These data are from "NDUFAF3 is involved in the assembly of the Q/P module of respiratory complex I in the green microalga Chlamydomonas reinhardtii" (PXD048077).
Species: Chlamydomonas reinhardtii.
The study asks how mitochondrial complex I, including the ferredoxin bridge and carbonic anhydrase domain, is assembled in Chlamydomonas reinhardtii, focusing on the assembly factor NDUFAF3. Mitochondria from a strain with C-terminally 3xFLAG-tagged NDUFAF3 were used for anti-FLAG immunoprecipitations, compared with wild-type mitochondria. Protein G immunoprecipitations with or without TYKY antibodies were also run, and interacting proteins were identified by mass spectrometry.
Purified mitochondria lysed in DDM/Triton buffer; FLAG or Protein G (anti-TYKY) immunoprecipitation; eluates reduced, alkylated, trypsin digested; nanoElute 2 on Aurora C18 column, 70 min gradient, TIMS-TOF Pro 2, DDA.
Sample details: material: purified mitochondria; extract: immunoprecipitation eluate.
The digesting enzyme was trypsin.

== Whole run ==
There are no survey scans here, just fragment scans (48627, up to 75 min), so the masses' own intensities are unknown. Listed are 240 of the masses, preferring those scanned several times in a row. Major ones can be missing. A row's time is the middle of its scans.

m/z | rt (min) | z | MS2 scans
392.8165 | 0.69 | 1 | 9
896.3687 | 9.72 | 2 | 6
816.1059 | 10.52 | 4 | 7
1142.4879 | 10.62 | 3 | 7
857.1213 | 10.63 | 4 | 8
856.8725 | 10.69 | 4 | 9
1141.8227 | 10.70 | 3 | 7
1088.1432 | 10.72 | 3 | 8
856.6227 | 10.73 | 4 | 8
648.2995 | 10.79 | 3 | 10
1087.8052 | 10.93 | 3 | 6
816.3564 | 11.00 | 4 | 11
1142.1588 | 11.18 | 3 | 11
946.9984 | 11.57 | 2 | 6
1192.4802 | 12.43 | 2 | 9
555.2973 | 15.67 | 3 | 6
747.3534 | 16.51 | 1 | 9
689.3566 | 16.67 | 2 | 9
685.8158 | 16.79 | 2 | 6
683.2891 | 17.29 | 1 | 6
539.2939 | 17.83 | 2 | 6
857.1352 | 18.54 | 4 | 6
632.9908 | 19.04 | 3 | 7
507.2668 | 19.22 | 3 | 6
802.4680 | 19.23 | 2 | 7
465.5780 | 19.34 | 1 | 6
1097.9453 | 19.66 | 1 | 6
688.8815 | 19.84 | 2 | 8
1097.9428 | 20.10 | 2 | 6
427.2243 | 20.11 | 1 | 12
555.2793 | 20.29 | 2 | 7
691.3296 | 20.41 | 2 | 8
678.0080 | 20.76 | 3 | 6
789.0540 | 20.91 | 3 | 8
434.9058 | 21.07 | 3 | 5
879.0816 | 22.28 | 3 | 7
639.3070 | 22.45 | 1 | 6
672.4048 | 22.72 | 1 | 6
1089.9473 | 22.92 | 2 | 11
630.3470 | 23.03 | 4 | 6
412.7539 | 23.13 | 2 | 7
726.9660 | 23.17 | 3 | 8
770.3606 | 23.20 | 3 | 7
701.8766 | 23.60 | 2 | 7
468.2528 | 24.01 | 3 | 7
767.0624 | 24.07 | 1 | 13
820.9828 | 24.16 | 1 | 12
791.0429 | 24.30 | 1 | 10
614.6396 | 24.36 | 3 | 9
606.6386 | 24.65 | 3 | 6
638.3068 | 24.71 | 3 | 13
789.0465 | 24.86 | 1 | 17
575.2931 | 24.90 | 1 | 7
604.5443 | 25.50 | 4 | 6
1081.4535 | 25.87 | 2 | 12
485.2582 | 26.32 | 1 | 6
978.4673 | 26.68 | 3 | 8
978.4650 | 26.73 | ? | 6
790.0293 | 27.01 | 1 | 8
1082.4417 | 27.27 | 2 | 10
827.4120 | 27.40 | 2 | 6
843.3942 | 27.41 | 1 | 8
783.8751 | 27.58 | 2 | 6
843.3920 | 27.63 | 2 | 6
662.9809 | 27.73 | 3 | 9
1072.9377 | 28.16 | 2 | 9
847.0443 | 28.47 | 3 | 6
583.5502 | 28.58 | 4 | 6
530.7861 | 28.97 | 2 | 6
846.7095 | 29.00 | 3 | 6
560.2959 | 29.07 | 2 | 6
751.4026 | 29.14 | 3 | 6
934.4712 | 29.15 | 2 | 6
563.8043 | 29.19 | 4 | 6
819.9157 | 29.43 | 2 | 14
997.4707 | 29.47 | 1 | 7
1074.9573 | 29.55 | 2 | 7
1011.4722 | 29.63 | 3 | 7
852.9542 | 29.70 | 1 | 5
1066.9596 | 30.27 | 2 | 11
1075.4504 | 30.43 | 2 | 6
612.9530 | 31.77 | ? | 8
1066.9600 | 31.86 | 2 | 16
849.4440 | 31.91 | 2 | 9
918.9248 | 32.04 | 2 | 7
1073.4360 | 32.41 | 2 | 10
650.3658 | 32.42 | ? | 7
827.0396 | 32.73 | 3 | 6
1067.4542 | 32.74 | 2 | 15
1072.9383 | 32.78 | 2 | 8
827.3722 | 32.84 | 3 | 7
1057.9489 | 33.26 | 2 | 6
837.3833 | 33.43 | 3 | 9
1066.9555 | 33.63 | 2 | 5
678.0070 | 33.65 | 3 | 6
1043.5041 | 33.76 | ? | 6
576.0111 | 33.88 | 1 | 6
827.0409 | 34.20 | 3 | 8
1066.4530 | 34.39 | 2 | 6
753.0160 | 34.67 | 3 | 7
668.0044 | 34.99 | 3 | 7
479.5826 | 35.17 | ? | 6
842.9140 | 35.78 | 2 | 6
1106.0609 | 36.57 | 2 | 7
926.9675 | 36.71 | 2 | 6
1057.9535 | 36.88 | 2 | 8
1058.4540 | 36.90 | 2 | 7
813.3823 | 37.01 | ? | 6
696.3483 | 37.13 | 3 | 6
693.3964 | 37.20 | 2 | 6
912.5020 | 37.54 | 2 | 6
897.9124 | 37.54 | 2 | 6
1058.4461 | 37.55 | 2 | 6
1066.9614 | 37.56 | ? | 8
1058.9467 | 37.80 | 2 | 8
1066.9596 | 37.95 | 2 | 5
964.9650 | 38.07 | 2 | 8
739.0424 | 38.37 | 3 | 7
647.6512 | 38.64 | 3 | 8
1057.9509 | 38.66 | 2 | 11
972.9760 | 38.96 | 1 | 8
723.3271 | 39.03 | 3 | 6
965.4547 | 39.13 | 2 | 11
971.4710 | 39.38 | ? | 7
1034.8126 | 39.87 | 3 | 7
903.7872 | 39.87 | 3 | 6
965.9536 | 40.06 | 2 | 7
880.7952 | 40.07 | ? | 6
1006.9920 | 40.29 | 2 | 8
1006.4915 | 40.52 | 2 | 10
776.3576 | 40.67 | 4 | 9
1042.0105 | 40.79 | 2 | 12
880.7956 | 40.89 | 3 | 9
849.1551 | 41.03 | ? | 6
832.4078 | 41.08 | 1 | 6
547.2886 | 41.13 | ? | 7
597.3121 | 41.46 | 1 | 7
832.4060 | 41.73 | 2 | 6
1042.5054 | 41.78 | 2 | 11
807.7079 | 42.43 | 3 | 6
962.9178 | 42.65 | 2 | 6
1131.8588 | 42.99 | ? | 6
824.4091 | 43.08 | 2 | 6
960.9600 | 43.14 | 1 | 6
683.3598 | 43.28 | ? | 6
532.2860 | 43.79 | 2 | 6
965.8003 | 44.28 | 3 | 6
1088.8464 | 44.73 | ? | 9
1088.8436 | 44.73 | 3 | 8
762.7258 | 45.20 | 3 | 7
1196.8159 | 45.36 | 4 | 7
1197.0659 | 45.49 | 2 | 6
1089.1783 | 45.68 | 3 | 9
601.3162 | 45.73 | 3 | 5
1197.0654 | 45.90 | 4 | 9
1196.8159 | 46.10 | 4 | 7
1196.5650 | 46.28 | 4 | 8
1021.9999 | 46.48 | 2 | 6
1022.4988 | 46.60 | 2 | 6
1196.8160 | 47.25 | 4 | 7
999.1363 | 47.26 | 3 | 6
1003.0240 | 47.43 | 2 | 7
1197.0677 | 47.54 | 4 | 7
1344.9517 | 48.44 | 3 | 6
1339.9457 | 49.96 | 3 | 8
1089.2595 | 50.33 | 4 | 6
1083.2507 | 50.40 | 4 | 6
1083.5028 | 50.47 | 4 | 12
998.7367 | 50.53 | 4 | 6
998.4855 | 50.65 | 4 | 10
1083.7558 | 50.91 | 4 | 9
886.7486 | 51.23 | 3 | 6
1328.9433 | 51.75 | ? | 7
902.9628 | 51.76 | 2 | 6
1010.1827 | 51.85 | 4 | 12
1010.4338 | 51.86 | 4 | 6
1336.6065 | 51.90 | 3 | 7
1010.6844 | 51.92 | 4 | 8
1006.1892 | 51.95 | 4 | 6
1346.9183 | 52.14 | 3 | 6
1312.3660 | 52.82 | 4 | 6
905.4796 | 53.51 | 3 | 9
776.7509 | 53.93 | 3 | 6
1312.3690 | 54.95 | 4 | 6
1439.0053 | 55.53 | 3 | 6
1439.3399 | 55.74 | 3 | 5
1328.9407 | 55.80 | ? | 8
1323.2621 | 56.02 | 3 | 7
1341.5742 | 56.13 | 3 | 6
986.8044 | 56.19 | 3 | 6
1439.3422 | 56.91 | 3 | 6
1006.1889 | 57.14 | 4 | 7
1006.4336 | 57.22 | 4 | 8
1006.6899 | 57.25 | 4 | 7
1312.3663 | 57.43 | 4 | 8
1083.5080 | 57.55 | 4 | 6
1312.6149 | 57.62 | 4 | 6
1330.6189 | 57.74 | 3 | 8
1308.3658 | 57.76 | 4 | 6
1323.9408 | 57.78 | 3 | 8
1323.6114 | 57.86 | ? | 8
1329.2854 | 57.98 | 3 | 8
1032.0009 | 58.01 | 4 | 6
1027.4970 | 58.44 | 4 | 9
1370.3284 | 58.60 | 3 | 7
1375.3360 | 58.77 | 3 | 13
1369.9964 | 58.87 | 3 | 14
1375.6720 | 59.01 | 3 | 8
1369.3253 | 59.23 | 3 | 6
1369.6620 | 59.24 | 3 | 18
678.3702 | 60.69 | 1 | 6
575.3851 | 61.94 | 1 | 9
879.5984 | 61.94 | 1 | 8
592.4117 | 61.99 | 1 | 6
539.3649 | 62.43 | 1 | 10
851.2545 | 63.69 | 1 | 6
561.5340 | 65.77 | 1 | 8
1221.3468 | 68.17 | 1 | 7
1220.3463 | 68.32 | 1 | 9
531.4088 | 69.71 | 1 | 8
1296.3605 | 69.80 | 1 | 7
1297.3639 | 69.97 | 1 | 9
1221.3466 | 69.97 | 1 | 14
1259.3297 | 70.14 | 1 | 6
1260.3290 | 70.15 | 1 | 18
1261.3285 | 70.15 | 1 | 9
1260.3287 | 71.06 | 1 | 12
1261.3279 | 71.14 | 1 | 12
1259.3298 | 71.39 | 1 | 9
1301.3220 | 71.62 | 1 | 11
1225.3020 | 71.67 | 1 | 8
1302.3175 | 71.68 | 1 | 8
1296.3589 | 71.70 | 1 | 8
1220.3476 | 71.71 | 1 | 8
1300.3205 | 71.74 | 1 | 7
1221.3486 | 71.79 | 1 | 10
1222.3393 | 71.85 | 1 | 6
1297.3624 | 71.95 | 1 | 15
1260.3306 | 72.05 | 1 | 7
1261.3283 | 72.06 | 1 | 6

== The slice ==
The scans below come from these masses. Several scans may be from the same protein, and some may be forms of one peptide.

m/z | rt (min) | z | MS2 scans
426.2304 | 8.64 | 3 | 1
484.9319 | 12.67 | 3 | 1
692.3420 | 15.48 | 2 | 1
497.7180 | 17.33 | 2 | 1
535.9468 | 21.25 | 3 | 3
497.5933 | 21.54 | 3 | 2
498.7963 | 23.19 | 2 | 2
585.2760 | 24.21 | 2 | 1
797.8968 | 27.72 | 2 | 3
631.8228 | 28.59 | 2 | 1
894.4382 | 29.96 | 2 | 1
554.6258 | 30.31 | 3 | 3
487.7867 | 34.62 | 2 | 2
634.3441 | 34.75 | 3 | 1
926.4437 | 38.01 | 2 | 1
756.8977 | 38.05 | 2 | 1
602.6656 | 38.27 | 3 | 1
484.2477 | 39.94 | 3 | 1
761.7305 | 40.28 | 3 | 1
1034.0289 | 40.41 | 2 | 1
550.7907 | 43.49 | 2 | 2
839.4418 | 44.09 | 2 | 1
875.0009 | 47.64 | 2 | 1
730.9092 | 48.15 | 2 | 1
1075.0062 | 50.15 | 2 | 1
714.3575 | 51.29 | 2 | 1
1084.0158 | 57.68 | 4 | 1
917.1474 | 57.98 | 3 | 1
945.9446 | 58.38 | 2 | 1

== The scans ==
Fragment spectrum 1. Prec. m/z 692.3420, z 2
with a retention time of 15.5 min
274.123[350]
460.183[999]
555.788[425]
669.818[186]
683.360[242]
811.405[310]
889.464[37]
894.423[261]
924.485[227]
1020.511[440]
Annotation: 683.360 y6, 811.405 y7, 924.485 y8, 555.788 y10²⁺, 274.123 b2, 460.183 b4
Putative peptide: LC(+57.02)ADIQSQHGVR
ID confidence: highly likely, 90%
Other candidates: -

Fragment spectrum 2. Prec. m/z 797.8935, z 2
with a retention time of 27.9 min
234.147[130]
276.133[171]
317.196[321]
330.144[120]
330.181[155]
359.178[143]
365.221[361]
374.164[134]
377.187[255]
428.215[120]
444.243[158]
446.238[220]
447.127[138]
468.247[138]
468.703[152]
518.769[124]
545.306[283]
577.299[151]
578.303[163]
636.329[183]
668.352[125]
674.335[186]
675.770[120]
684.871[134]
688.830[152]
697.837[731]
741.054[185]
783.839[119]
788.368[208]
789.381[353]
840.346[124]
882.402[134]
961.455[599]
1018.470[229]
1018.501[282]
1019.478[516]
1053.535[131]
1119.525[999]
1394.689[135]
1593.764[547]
Annotation: 317.196 y3, 446.238 y4, 545.306 y5, 674.335 y6, 961.455 y9, 1018.470 y10, 1119.525 y11, 697.837 y13²⁺, 577.299 b5, 688.830 y13-H2O²⁺, 330.181 b3-H2O, 789.381 p-NH3²⁺, 276.133 internal FQ
Putative peptide: SIFQTGSAEEVEAAR
ID confidence: almost certain, 99%
Other candidates: -

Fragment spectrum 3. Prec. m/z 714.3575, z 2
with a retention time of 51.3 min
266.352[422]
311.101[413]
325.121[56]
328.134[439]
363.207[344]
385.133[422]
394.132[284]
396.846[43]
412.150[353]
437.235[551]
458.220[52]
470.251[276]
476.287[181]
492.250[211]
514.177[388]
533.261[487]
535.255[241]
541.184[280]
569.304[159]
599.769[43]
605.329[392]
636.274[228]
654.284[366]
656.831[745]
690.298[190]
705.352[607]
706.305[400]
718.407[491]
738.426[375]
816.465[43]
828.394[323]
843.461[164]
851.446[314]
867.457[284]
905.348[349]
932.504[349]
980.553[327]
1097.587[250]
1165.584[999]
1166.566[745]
Annotation: 738.426 y6, 867.457 y7, 980.553 y8, 690.298 b7, 1165.584 b11, 705.352 p-H2O²⁺, 363.207 internal SFK, 476.287 internal SFKL, 492.250 internal ESFK
Putative peptide: GDSSTLESFKLPF
ID confidence: highly likely, 85%
Other candidates: -

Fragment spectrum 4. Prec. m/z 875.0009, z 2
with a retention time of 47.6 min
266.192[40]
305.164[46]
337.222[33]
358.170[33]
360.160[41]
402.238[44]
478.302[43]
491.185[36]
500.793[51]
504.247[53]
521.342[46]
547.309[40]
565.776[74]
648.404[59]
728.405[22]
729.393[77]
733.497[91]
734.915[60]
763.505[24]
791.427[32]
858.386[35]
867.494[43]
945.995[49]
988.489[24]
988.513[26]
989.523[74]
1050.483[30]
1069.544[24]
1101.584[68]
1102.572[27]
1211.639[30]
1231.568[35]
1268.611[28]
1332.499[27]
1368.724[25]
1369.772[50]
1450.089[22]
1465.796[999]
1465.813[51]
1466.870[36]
Annotation: 988.513 y8, 1101.584 y9, 1368.724 y12, 1465.796 y13, 478.302 b5, 648.404 b7
Putative peptide: GLLPPAVLSQEVQLER
ID confidence: highly likely, 90%
Other candidates: -

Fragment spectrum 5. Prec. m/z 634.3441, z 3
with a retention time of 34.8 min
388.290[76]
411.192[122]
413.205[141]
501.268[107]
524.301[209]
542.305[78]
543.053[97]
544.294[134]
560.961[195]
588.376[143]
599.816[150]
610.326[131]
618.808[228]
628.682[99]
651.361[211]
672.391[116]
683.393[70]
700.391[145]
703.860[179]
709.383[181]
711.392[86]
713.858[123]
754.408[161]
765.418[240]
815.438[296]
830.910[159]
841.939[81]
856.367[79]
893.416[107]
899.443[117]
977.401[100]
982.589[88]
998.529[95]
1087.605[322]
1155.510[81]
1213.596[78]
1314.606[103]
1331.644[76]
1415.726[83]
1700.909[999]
Annotation: 388.290 y3, 588.376 y5, 1087.605 y10, 544.294 y10²⁺, 1415.726 y13, 815.438 y15²⁺, 1700.909 y16, 700.391 b7, 841.939 y16-H2O²⁺, 672.391 a7, 628.682 p-NH3³⁺
Putative peptide: SIATLDVNPDSTVAELKK
ID confidence: highly likely, 90%
Other candidates: -

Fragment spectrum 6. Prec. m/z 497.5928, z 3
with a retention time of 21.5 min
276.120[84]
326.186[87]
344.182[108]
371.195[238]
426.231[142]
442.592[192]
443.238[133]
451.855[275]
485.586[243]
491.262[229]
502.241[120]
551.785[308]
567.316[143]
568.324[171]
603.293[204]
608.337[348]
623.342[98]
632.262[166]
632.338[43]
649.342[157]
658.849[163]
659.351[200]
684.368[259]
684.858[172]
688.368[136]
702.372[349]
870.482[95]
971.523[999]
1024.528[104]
Annotation: 443.238 y5, 870.482 y9, 971.523 y10, 551.785 y11²⁺, 608.337 y12²⁺, 658.849 y13²⁺, 702.372 y14²⁺, 276.120 b3, 371.195 b4-H2O, 502.241 b5-H2O, 659.351 y13²⁺ isotope
Putative peptide: SSTLMTADKLGPGGR
ID confidence: almost certain, 99%
Other candidates: -

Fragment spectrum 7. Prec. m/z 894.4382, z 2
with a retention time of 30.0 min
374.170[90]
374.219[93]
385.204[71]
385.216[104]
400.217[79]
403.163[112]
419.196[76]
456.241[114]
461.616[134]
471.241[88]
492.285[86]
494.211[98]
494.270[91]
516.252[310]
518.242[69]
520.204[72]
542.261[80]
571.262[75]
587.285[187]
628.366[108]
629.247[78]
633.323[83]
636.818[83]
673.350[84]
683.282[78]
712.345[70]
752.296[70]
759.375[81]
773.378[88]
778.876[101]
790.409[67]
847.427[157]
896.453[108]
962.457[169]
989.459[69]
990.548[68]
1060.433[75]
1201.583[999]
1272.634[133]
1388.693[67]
Annotation: 374.219 y3, 790.409 y7, 847.427 y8, 962.457 y9, 1201.583 y12, 1272.634 y13, 636.818 y13²⁺, 403.163 b4, 516.252 b5, 587.285 b6, 773.378 y7-NH3
Putative peptide: AAMELAPAADGSLTDAQR
ID confidence: highly likely, 90%
Other candidates: -

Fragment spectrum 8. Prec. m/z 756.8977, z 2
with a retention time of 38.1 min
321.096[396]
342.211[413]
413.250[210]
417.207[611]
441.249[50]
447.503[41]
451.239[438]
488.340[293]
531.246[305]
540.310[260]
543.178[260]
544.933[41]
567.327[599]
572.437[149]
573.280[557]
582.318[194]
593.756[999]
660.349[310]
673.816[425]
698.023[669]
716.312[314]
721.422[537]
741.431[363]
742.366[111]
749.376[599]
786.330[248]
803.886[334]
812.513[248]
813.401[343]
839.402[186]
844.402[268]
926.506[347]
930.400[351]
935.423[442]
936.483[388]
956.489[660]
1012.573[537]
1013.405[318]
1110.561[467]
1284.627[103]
Annotation: 660.349 y7, 441.249 b5, 540.310 b6, 1110.561 b12, 1284.627 b14, 936.483 b10-H2O
Putative peptide: AGIQAVDPTTGVSSPL
ID confidence: more likely than not, 70%
Other candidates: -

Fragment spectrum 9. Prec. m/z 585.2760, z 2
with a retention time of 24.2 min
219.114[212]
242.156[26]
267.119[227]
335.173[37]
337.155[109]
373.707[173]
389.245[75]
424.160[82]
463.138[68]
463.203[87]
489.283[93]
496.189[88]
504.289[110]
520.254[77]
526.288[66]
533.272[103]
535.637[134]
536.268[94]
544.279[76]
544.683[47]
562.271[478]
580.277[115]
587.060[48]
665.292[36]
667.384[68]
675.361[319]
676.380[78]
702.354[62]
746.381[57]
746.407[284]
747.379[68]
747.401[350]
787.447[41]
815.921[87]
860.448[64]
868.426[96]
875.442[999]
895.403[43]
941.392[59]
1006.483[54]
Annotation: 463.203 y3, 562.271 y4, 675.361 y5, 746.407 y6, 373.707 y6²⁺, 875.442 y7, 1006.483 y8, 424.160 b3, 267.119 a2
Putative peptide: YMEALVQC(+57.02)R
ID confidence: almost certain, 99%
Other candidates: -

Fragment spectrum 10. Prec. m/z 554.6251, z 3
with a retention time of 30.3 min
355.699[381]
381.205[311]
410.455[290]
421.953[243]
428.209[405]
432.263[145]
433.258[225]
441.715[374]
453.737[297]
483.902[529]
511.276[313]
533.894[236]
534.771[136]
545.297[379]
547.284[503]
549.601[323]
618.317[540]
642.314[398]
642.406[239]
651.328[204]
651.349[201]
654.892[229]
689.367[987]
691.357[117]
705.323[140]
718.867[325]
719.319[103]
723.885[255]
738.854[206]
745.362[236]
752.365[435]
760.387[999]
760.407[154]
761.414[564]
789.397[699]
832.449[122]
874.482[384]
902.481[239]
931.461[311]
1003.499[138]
Annotation: 432.263 y4, 547.284 y5, 618.317 y6, 689.367 y7, 760.387 y8, 642.314 b5, 789.397 b6, 902.481 b7, 651.328 b12²⁺, 874.482 a7
Putative peptide: LRDEQFIAAADAVSR
ID confidence: almost certain, 99%
Other candidates: -

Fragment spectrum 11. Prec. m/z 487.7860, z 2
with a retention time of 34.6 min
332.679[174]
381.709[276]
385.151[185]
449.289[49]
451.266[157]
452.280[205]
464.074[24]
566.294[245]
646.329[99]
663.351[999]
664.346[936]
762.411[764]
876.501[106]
Annotation: 451.266 y3, 566.294 y4, 663.351 y5, 762.411 y6, 381.709 y6²⁺, 646.329 y5-NH3
Putative peptide: VLVPDLYR
ID confidence: almost certain, 99%
Other candidates: -

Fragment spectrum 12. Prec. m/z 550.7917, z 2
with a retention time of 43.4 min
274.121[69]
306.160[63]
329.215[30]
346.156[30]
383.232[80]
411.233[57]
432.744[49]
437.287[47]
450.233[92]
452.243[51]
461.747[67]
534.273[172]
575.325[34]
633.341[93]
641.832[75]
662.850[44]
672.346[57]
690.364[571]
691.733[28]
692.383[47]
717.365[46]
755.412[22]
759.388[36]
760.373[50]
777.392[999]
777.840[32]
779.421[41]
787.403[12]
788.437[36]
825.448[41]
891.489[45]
Annotation: 306.160 y2, 534.273 y4, 633.341 y5, 690.364 y6, 777.392 y7, 672.346 y6-H2O, 759.388 y7-H2O, 760.373 y7-NH3, 450.233 b5-H2O
Putative peptide: (-17.03)-QVISGVDLMR
ID confidence: almost certain, 99%
Other candidates: -

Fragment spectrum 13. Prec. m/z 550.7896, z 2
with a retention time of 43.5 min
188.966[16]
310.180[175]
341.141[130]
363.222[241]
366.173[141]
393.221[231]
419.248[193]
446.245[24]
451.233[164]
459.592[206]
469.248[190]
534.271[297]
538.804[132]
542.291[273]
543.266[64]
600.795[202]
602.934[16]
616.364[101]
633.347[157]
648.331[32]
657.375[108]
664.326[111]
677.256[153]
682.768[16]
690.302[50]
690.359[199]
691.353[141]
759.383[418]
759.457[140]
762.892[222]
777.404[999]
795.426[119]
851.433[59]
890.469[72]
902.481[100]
Same precursor as scan 12 and at about the same time. Shared peaks include that scan's y4, y5, y6 and y7.
Annotation: 419.248 y3, 534.271 y4, 633.347 y5, 690.359 y6, 777.404 y7, 890.469 y8, 795.426 b8, 759.383 y7-H2O, 393.221 b4-H2O, 664.326 b7-H2O
Putative peptide: (-17.03)-QVISGVDLMR
ID confidence: almost certain, 99%
Other candidates: -

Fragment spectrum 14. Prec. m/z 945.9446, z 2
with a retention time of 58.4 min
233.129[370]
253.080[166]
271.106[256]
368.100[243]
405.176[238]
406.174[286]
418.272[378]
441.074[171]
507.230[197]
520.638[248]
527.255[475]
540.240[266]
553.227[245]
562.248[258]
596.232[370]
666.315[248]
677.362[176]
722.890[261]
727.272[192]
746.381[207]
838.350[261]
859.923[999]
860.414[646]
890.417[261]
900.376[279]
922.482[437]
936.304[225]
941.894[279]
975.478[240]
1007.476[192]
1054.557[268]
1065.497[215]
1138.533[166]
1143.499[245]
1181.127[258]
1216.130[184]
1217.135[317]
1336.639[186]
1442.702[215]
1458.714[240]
Annotation: 418.272 y4, 922.482 y8, 1458.714 y12, 859.923 y14²⁺, 596.232 b5, 838.350 b7, 553.227 internal PYYE, 666.315 internal PYYEL
Putative peptide: GDPYYELMDEFLTAVK
ID confidence: highly likely, 90%
Other candidates: -

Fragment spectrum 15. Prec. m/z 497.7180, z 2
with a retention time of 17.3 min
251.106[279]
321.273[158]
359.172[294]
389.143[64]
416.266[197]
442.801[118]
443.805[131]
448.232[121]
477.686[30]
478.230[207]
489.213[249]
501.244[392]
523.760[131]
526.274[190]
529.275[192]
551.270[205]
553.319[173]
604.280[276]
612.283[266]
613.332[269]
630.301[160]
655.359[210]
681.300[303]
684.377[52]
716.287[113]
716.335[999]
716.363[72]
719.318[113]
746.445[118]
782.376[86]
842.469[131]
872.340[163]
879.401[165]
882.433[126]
Annotation: 501.244 y3, 716.335 y5, 879.401 y6, 612.283 y4-NH3, 251.106 a2, 489.213 p-NH3²⁺
Putative peptide: DYSQYYR
ID confidence: about even, 55%
Other candidates: -

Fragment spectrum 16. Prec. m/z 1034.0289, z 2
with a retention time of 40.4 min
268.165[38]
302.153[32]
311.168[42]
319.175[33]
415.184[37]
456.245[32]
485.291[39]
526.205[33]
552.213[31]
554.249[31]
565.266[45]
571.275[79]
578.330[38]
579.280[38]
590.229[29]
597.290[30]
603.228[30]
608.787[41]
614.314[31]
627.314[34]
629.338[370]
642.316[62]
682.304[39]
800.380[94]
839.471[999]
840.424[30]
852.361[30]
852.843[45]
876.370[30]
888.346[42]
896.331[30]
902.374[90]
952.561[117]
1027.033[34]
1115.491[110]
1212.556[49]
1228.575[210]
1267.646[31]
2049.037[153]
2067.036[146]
Annotation: 319.175 y3, 629.338 y6, 839.471 y8, 952.561 y9, 456.245 b4, 571.275 b5, 642.316 b6, 800.380 b8, 1115.491 b11, 1228.575 b12, 554.249 b5-NH3, 682.304 b7-NH3, 614.314 a6, 2067.036 p, 415.184 internal VEDA
Putative peptide: NLVEDAGTEDAIPLPNVSGR
ID confidence: highly likely, 90%
Other candidates: -

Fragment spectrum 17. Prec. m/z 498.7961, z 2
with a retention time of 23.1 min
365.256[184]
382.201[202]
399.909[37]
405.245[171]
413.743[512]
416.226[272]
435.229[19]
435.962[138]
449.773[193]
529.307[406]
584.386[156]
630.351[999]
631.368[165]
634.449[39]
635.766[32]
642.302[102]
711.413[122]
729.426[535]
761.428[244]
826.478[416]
Annotation: 416.226 y4, 529.307 y5, 630.351 y6, 729.426 y7, 826.478 y8, 413.743 y8²⁺, 711.413 y7-H2O
Putative peptide: VAPVTLPSGR
ID confidence: almost certain, 99%
Other candidates: -

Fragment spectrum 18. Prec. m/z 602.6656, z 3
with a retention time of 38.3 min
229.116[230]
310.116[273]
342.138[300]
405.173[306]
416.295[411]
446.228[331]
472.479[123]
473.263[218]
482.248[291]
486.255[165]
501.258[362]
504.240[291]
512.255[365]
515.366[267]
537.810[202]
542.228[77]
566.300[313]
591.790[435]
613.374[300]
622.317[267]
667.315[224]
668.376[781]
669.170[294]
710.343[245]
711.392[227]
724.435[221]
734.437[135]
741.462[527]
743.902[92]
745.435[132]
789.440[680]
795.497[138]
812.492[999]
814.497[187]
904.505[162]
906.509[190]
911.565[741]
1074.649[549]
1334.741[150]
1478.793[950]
Annotation: 416.295 y3, 515.366 y4, 741.462 y6, 812.492 y7, 911.565 y8, 1074.649 y9, 537.810 y9²⁺, 1334.741 y11, 711.392 y12²⁺, 1478.793 y13, 789.440 y14²⁺, 229.116 b2, 724.435 y6-NH3, 405.173 internal GSPY
Putative peptide: DLVGSPYYVAPEVLRK
ID confidence: almost certain, 99%
Other candidates: -

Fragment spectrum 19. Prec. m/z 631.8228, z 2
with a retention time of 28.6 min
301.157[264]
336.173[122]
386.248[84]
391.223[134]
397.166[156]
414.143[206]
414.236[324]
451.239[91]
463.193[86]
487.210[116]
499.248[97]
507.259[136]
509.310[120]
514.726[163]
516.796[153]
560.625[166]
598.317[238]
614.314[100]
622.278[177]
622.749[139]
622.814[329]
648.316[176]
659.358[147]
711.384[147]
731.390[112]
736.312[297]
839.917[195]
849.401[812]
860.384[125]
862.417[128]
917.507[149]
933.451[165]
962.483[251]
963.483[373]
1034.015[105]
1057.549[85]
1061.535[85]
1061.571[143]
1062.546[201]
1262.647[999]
Annotation: 622.278 y5, 736.312 y6, 849.401 y7, 962.483 y8, 1061.571 y9, 414.236 b4, 509.310 b5-H2O, 622.814 p-H2O²⁺
Putative peptide: SNVIINC(+57.02)VGMR
ID confidence: almost certain, 99%
Other candidates: -

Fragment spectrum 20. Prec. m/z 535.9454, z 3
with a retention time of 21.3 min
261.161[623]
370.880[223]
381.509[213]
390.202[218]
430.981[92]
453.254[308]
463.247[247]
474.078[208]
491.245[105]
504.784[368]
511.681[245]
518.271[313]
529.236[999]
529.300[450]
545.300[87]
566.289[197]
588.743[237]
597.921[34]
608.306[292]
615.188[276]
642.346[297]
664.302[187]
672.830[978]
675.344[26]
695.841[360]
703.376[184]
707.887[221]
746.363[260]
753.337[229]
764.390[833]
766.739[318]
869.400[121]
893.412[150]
Annotation: 518.271 y5, 608.306 y11²⁺, 672.830 y12²⁺, 746.363 y13²⁺, 261.161 b2, 390.202 b3, 491.245 b4
Putative peptide: LFETEVPRDSAANR isolated at M+1
ID confidence: highly likely, 85%
Other candidates: -

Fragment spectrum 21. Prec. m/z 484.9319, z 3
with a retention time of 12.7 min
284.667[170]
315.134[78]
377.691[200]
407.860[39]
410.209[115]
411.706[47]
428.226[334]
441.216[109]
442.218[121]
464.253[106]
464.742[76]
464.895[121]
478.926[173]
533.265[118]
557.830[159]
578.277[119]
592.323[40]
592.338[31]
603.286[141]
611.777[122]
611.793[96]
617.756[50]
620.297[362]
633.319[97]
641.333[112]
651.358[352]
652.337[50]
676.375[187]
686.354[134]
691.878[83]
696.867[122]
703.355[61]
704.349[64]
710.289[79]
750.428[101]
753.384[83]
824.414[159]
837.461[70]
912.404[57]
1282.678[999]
Annotation: 441.216 y3, 651.358 y5, 750.428 y6, 837.461 y7, 1282.678 y11, 703.355 b7, 478.926 p-H2O³⁺
Putative peptide: AVTTDKSVPLEHR
ID confidence: highly likely, 90%
Other candidates: -

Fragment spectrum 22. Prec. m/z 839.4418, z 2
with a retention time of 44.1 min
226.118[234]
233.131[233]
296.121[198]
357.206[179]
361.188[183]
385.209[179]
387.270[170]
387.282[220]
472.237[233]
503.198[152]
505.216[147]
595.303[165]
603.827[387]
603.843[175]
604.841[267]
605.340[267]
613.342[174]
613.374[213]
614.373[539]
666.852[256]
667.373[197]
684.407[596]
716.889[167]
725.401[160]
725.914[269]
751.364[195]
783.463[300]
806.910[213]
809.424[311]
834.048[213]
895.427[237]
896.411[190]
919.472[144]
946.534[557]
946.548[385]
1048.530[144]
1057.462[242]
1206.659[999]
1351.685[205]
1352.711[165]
Relative to scan 18, this peptide measures about 128.11 Da lighter. Shifted by that mass, divided by the ion's charge: scan 18's y4 to 387.270 (y3 here), y8 to 783.463 (y7 here), y9 to 946.534 (y8 here), y11 to 1206.659 (y10 here), y14²⁺ to 725.401 (y13²⁺ here).
Annotation: 387.270 y3, 613.374 y5, 684.407 y6, 783.463 y7, 946.534 y8, 1206.659 y10, 603.827 y10²⁺, 725.401 y13²⁺, 385.209 b4, 472.237 b5, 895.427 b8, 667.373 y6-NH3, 666.852 y12-H2O²⁺, 716.889 y13-NH3²⁺
Putative peptide: DLVGSPYYVAPEVLR
ID confidence: almost certain, 99%
Other candidates: -

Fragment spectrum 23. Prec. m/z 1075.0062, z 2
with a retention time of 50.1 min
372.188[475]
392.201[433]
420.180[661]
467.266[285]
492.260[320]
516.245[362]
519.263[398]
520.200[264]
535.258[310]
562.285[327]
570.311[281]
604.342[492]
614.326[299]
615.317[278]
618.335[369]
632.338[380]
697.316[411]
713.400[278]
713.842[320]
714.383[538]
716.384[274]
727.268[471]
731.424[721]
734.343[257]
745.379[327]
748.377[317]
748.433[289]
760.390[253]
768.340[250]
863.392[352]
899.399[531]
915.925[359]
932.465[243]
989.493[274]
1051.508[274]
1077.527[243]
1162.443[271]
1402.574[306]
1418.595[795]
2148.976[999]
Annotation: 697.316 y6, 768.340 y7, 899.399 y8, 1418.595 y12, 915.925 y16²⁺, 420.180 b4, 519.263 b5, 632.338 b6, 516.245 y5-H2O, 614.326 b6-H2O, 615.317 b6-NH3, 713.400 b7-H2O, 714.383 b7-NH3, 989.493 b9-NH3, 604.342 a6, 2148.976 p, 372.188 internal GNTV, 520.200 internal QFED
Putative peptide: FGNTVLVQFEDMAYDNASK
ID confidence: highly likely, 90%
Other candidates: -

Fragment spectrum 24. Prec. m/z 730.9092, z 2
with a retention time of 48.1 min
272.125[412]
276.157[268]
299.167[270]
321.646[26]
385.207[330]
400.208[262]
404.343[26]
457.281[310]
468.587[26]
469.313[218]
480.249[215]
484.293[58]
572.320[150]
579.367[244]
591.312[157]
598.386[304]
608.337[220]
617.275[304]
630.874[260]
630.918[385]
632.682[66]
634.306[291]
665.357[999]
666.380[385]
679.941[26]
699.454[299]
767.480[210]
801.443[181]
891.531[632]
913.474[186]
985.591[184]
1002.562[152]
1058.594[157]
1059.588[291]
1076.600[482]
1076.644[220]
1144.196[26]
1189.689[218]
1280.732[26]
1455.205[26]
Annotation: 276.157 y2, 480.249 y4, 608.337 y5, 665.357 y6, 891.531 y8, 1076.600 y10, 1189.689 y11, 630.874 y12²⁺, 666.380 y13²⁺, 272.125 b3, 385.207 b4, 591.312 y5-NH3, 1002.562 y9-NH3, 1058.594 y10-H2O, 1059.588 y10-NH3
Putative peptide: (+42.01)-SAAIGQLLGKGFEK
ID confidence: almost certain, 99%
Other candidates: -

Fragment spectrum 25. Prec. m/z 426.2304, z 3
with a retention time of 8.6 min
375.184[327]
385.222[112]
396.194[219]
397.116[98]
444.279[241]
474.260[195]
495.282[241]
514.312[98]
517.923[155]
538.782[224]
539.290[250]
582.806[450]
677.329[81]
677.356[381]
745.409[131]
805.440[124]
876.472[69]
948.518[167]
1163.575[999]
Annotation: 677.329 y5, 805.440 y6, 876.472 y7, 474.260 y8²⁺, 538.782 y9²⁺, 1163.575 y10
Putative peptide: ISEAAKDC(+57.02)VKR
ID confidence: almost certain, 99%
Other candidates: -

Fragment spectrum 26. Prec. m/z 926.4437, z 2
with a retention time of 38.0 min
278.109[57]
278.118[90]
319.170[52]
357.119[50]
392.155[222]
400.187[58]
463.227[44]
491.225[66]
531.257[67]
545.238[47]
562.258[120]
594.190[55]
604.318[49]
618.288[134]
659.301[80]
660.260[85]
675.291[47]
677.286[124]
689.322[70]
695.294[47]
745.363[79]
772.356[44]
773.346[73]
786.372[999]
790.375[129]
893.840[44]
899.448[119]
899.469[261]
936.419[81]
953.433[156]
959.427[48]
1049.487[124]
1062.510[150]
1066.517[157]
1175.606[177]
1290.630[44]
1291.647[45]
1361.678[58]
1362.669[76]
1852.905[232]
Annotation: 319.170 y3, 531.257 y5, 618.288 y6, 689.322 y7, 786.372 y8, 899.448 y9, 1062.510 y10, 1175.606 y11, 1290.630 y12, 1361.678 y13, 278.118 b2, 392.155 b3, 491.225 b4, 562.258 b5, 677.286 b6, 790.375 b7, 953.433 b8, 1066.517 b9, 545.238 b5-NH3, 660.260 b6-NH3, 772.356 b7-H2O, 773.346 b7-NH3, 936.419 b8-NH3, 1049.487 b9-NH3, 463.227 a4
Putative peptide: NYNVADIYLPASPDGSR
ID confidence: almost certain, 99%
Other candidates: -

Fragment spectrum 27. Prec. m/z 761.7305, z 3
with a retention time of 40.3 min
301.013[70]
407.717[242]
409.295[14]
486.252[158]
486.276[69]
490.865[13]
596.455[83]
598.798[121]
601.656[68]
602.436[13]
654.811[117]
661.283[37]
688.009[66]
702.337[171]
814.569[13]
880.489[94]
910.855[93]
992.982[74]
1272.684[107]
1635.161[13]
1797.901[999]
Annotation: 702.337 y12²⁺, 1797.901 y16, 486.276 b5, 880.489 b9
Putative peptide: AAIVMPPLSPPPEC(+57.02)APHLETR
ID confidence: about even, 45%
Other candidates: -

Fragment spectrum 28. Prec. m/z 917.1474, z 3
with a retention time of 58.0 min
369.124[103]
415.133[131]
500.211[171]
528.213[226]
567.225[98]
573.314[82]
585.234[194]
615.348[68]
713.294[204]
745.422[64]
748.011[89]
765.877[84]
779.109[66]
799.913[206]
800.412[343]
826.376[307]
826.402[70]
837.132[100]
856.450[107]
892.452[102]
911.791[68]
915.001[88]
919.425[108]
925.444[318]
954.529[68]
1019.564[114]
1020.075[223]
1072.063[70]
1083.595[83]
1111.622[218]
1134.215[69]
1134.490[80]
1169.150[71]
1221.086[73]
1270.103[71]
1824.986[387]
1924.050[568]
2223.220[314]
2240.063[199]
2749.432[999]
Annotation: 799.913 y13²⁺, 856.450 y14²⁺, 1824.986 y15, 1924.050 y16, 1111.622 y19²⁺, 415.133 b4, 528.213 b5, 585.234 b6, 713.294 b7, 826.376 b8, 925.444 b9, 567.225 b6-H2O, 2749.432 p, 800.412 y13²⁺ isotope
Putative peptide: (-17.03)-QMGDLGQIVLLPELDIRNDDDIKR
ID confidence: highly likely, 90%
Other candidates: -

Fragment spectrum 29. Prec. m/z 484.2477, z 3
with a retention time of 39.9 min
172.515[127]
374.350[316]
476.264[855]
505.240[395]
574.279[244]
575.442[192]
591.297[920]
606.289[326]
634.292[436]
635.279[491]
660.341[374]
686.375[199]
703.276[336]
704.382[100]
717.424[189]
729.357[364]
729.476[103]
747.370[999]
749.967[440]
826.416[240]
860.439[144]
Annotation: 476.264 y4, 591.297 y5, 704.382 y6, 634.292 b6, 747.370 b7, 860.439 b8, 686.375 y6-H2O, 729.357 b7-H2O
Putative peptide: DGEKGFILDGFPR
ID confidence: highly likely, 90%
Other candidates: -

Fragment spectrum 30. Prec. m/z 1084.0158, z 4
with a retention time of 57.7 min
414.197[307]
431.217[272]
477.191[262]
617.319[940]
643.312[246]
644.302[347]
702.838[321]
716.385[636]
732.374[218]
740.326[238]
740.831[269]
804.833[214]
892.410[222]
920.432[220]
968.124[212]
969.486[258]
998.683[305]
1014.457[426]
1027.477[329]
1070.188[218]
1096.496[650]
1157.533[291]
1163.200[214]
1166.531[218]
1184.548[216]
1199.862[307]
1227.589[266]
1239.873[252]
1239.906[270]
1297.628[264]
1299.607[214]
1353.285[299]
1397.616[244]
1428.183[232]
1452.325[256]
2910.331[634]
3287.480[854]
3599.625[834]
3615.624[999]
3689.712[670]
Annotation: -
Putative peptide: no confident match

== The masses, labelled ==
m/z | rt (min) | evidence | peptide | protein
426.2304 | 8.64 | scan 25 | ISEAAKDC(+57.02)VKR | CrCDPK1
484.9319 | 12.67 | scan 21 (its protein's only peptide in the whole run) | AVTTDKSVPLEHR | Uncharacterized protein (A8J6P9) (rests on one peptide)
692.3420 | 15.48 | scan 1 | LC(+57.02)ADIQSQHGVR | 3-oxoacyl-[acyl-carrier-protein] reductase (A8JDL8)
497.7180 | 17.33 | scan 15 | DYSQYYR (uncertain) | -
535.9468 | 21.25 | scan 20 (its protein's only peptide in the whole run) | LFETEVPRDSAANR isolated at M+1 | Uncharacterized protein (A8J6P9) (rests on one peptide)
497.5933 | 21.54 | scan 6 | SSTLMTADKLGPGGR | Putative NADH:ubiquinone oxidoreductase 39 kDa subunit (Q6V506)
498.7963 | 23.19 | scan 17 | VAPVTLPSGR | Uncharacterized protein (A8HYN3)
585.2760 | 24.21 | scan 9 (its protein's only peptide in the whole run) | YMEALVQC(+57.02)R | COX assembly mitochondrial protein (A8JA98) (rests on one peptide)
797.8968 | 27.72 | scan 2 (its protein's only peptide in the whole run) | SIFQTGSAEEVEAAR | Mitochondrial fission 1 protein (A0A2K3CWD7) (rests on one peptide)
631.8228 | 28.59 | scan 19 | SNVIINC(+57.02)VGMR | Putative NADH:ubiquinone oxidoreductase 39 kDa subunit (Q6V506)
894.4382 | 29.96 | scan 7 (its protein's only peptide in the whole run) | AAMELAPAADGSLTDAQR | Uncharacterized protein (A0A2K3DP68) (rests on one peptide)
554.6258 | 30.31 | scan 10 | LRDEQFIAAADAVSR | Uncharacterized protein (A8HYN3)
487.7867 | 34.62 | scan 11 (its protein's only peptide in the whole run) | VLVPDLYR | Dienelactone hydrolase domain-containing protein (A0A2K3DMK7) (rests on one peptide)
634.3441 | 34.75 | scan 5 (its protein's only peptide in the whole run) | SIATLDVNPDSTVAELKK | Ubiquitin-like domain-containing protein (A0A2K3CXI8) (rests on one peptide)
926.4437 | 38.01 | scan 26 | NYNVADIYLPASPDGSR | adenylate kinase (A0A2K3DHS5)
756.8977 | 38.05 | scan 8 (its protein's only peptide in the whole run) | AGIQAVDPTTGVSSPL (uncertain) | ADP/ATP translocase (A0A2K3DD93), if the peptide is right (rests on one peptide)
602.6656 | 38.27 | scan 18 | DLVGSPYYVAPEVLRK | CrCDPK1
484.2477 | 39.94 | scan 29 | DGEKGFILDGFPR | adenylate kinase (A0A2K3DHS5)
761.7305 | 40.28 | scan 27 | AAIVMPPLSPPPEC(+57.02)APHLETR (only a guess) | adenylate kinase (A0A2K3DHS5), if the peptide is right
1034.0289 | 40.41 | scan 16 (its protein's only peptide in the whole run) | NLVEDAGTEDAIPLPNVSGR | SKP1-like protein (A8IJ79) (rests on one peptide)
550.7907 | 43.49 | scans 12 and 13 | (-17.03)-QVISGVDLMR | Uncharacterized protein (A8HYN3)
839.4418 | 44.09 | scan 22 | DLVGSPYYVAPEVLR | CrCDPK1
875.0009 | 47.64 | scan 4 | GLLPPAVLSQEVQLER | Uncharacterized protein (A8HYN3)
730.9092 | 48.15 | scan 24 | (+42.01)-SAAIGQLLGKGFEK | Uncharacterized protein (A0A2K3DD83)
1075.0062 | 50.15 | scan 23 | FGNTVLVQFEDMAYDNASK | Uncharacterized protein (A8HYN3)
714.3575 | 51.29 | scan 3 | GDSSTLESFKLPF | Uncharacterized protein (A8HYN3)
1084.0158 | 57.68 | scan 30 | not assigned | -
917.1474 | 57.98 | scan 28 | (-17.03)-QMGDLGQIVLLPELDIRNDDDIKR | Putative NADH:ubiquinone oxidoreductase 39 kDa subunit (Q6V506)
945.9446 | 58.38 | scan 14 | GDPYYELMDEFLTAVK | Uncharacterized protein (A8HYN3)

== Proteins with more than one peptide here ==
- Scans 3, 4, 10, 12, 13, 14, 17 and 23: 7 peptides of Uncharacterized protein (CHLRE_06g251400v5, A8HYN3). These scans cover residues 67-76, 98-113, 275-290, 293-311, 403-415, 500-509 and 537-551 of its 617 residues.
- Scans 6, 19 and 28: 3 peptides of Putative NADH:ubiquinone oxidoreductase 39 kDa subunit (CHLRE_10g434450v5, Q6V506). These scans cover residues 34-48, 96-119 and 124-134 of its 397 residues.
- Scans 18, 22 and 25: 3 peptides of Calcium-dependent protein kinase (CrCDPK1, A8IHF4). These scans cover residues 187-202 and 254-264 of its 484 residues.
- Scans 20 and 21: 2 peptides of Uncharacterized protein (CHLRE_17g726300v5, A8J6P9). These scans cover residues 39-51 and 57-70 of its 112 residues.
- Scans 26 and 29: 2 peptides of adenylate kinase (CHLRE_08g377100v5, A0A2K3DHS5). These scans cover residues 132-144 and 187-203 of its 287 residues. Scan 27 may belong here too.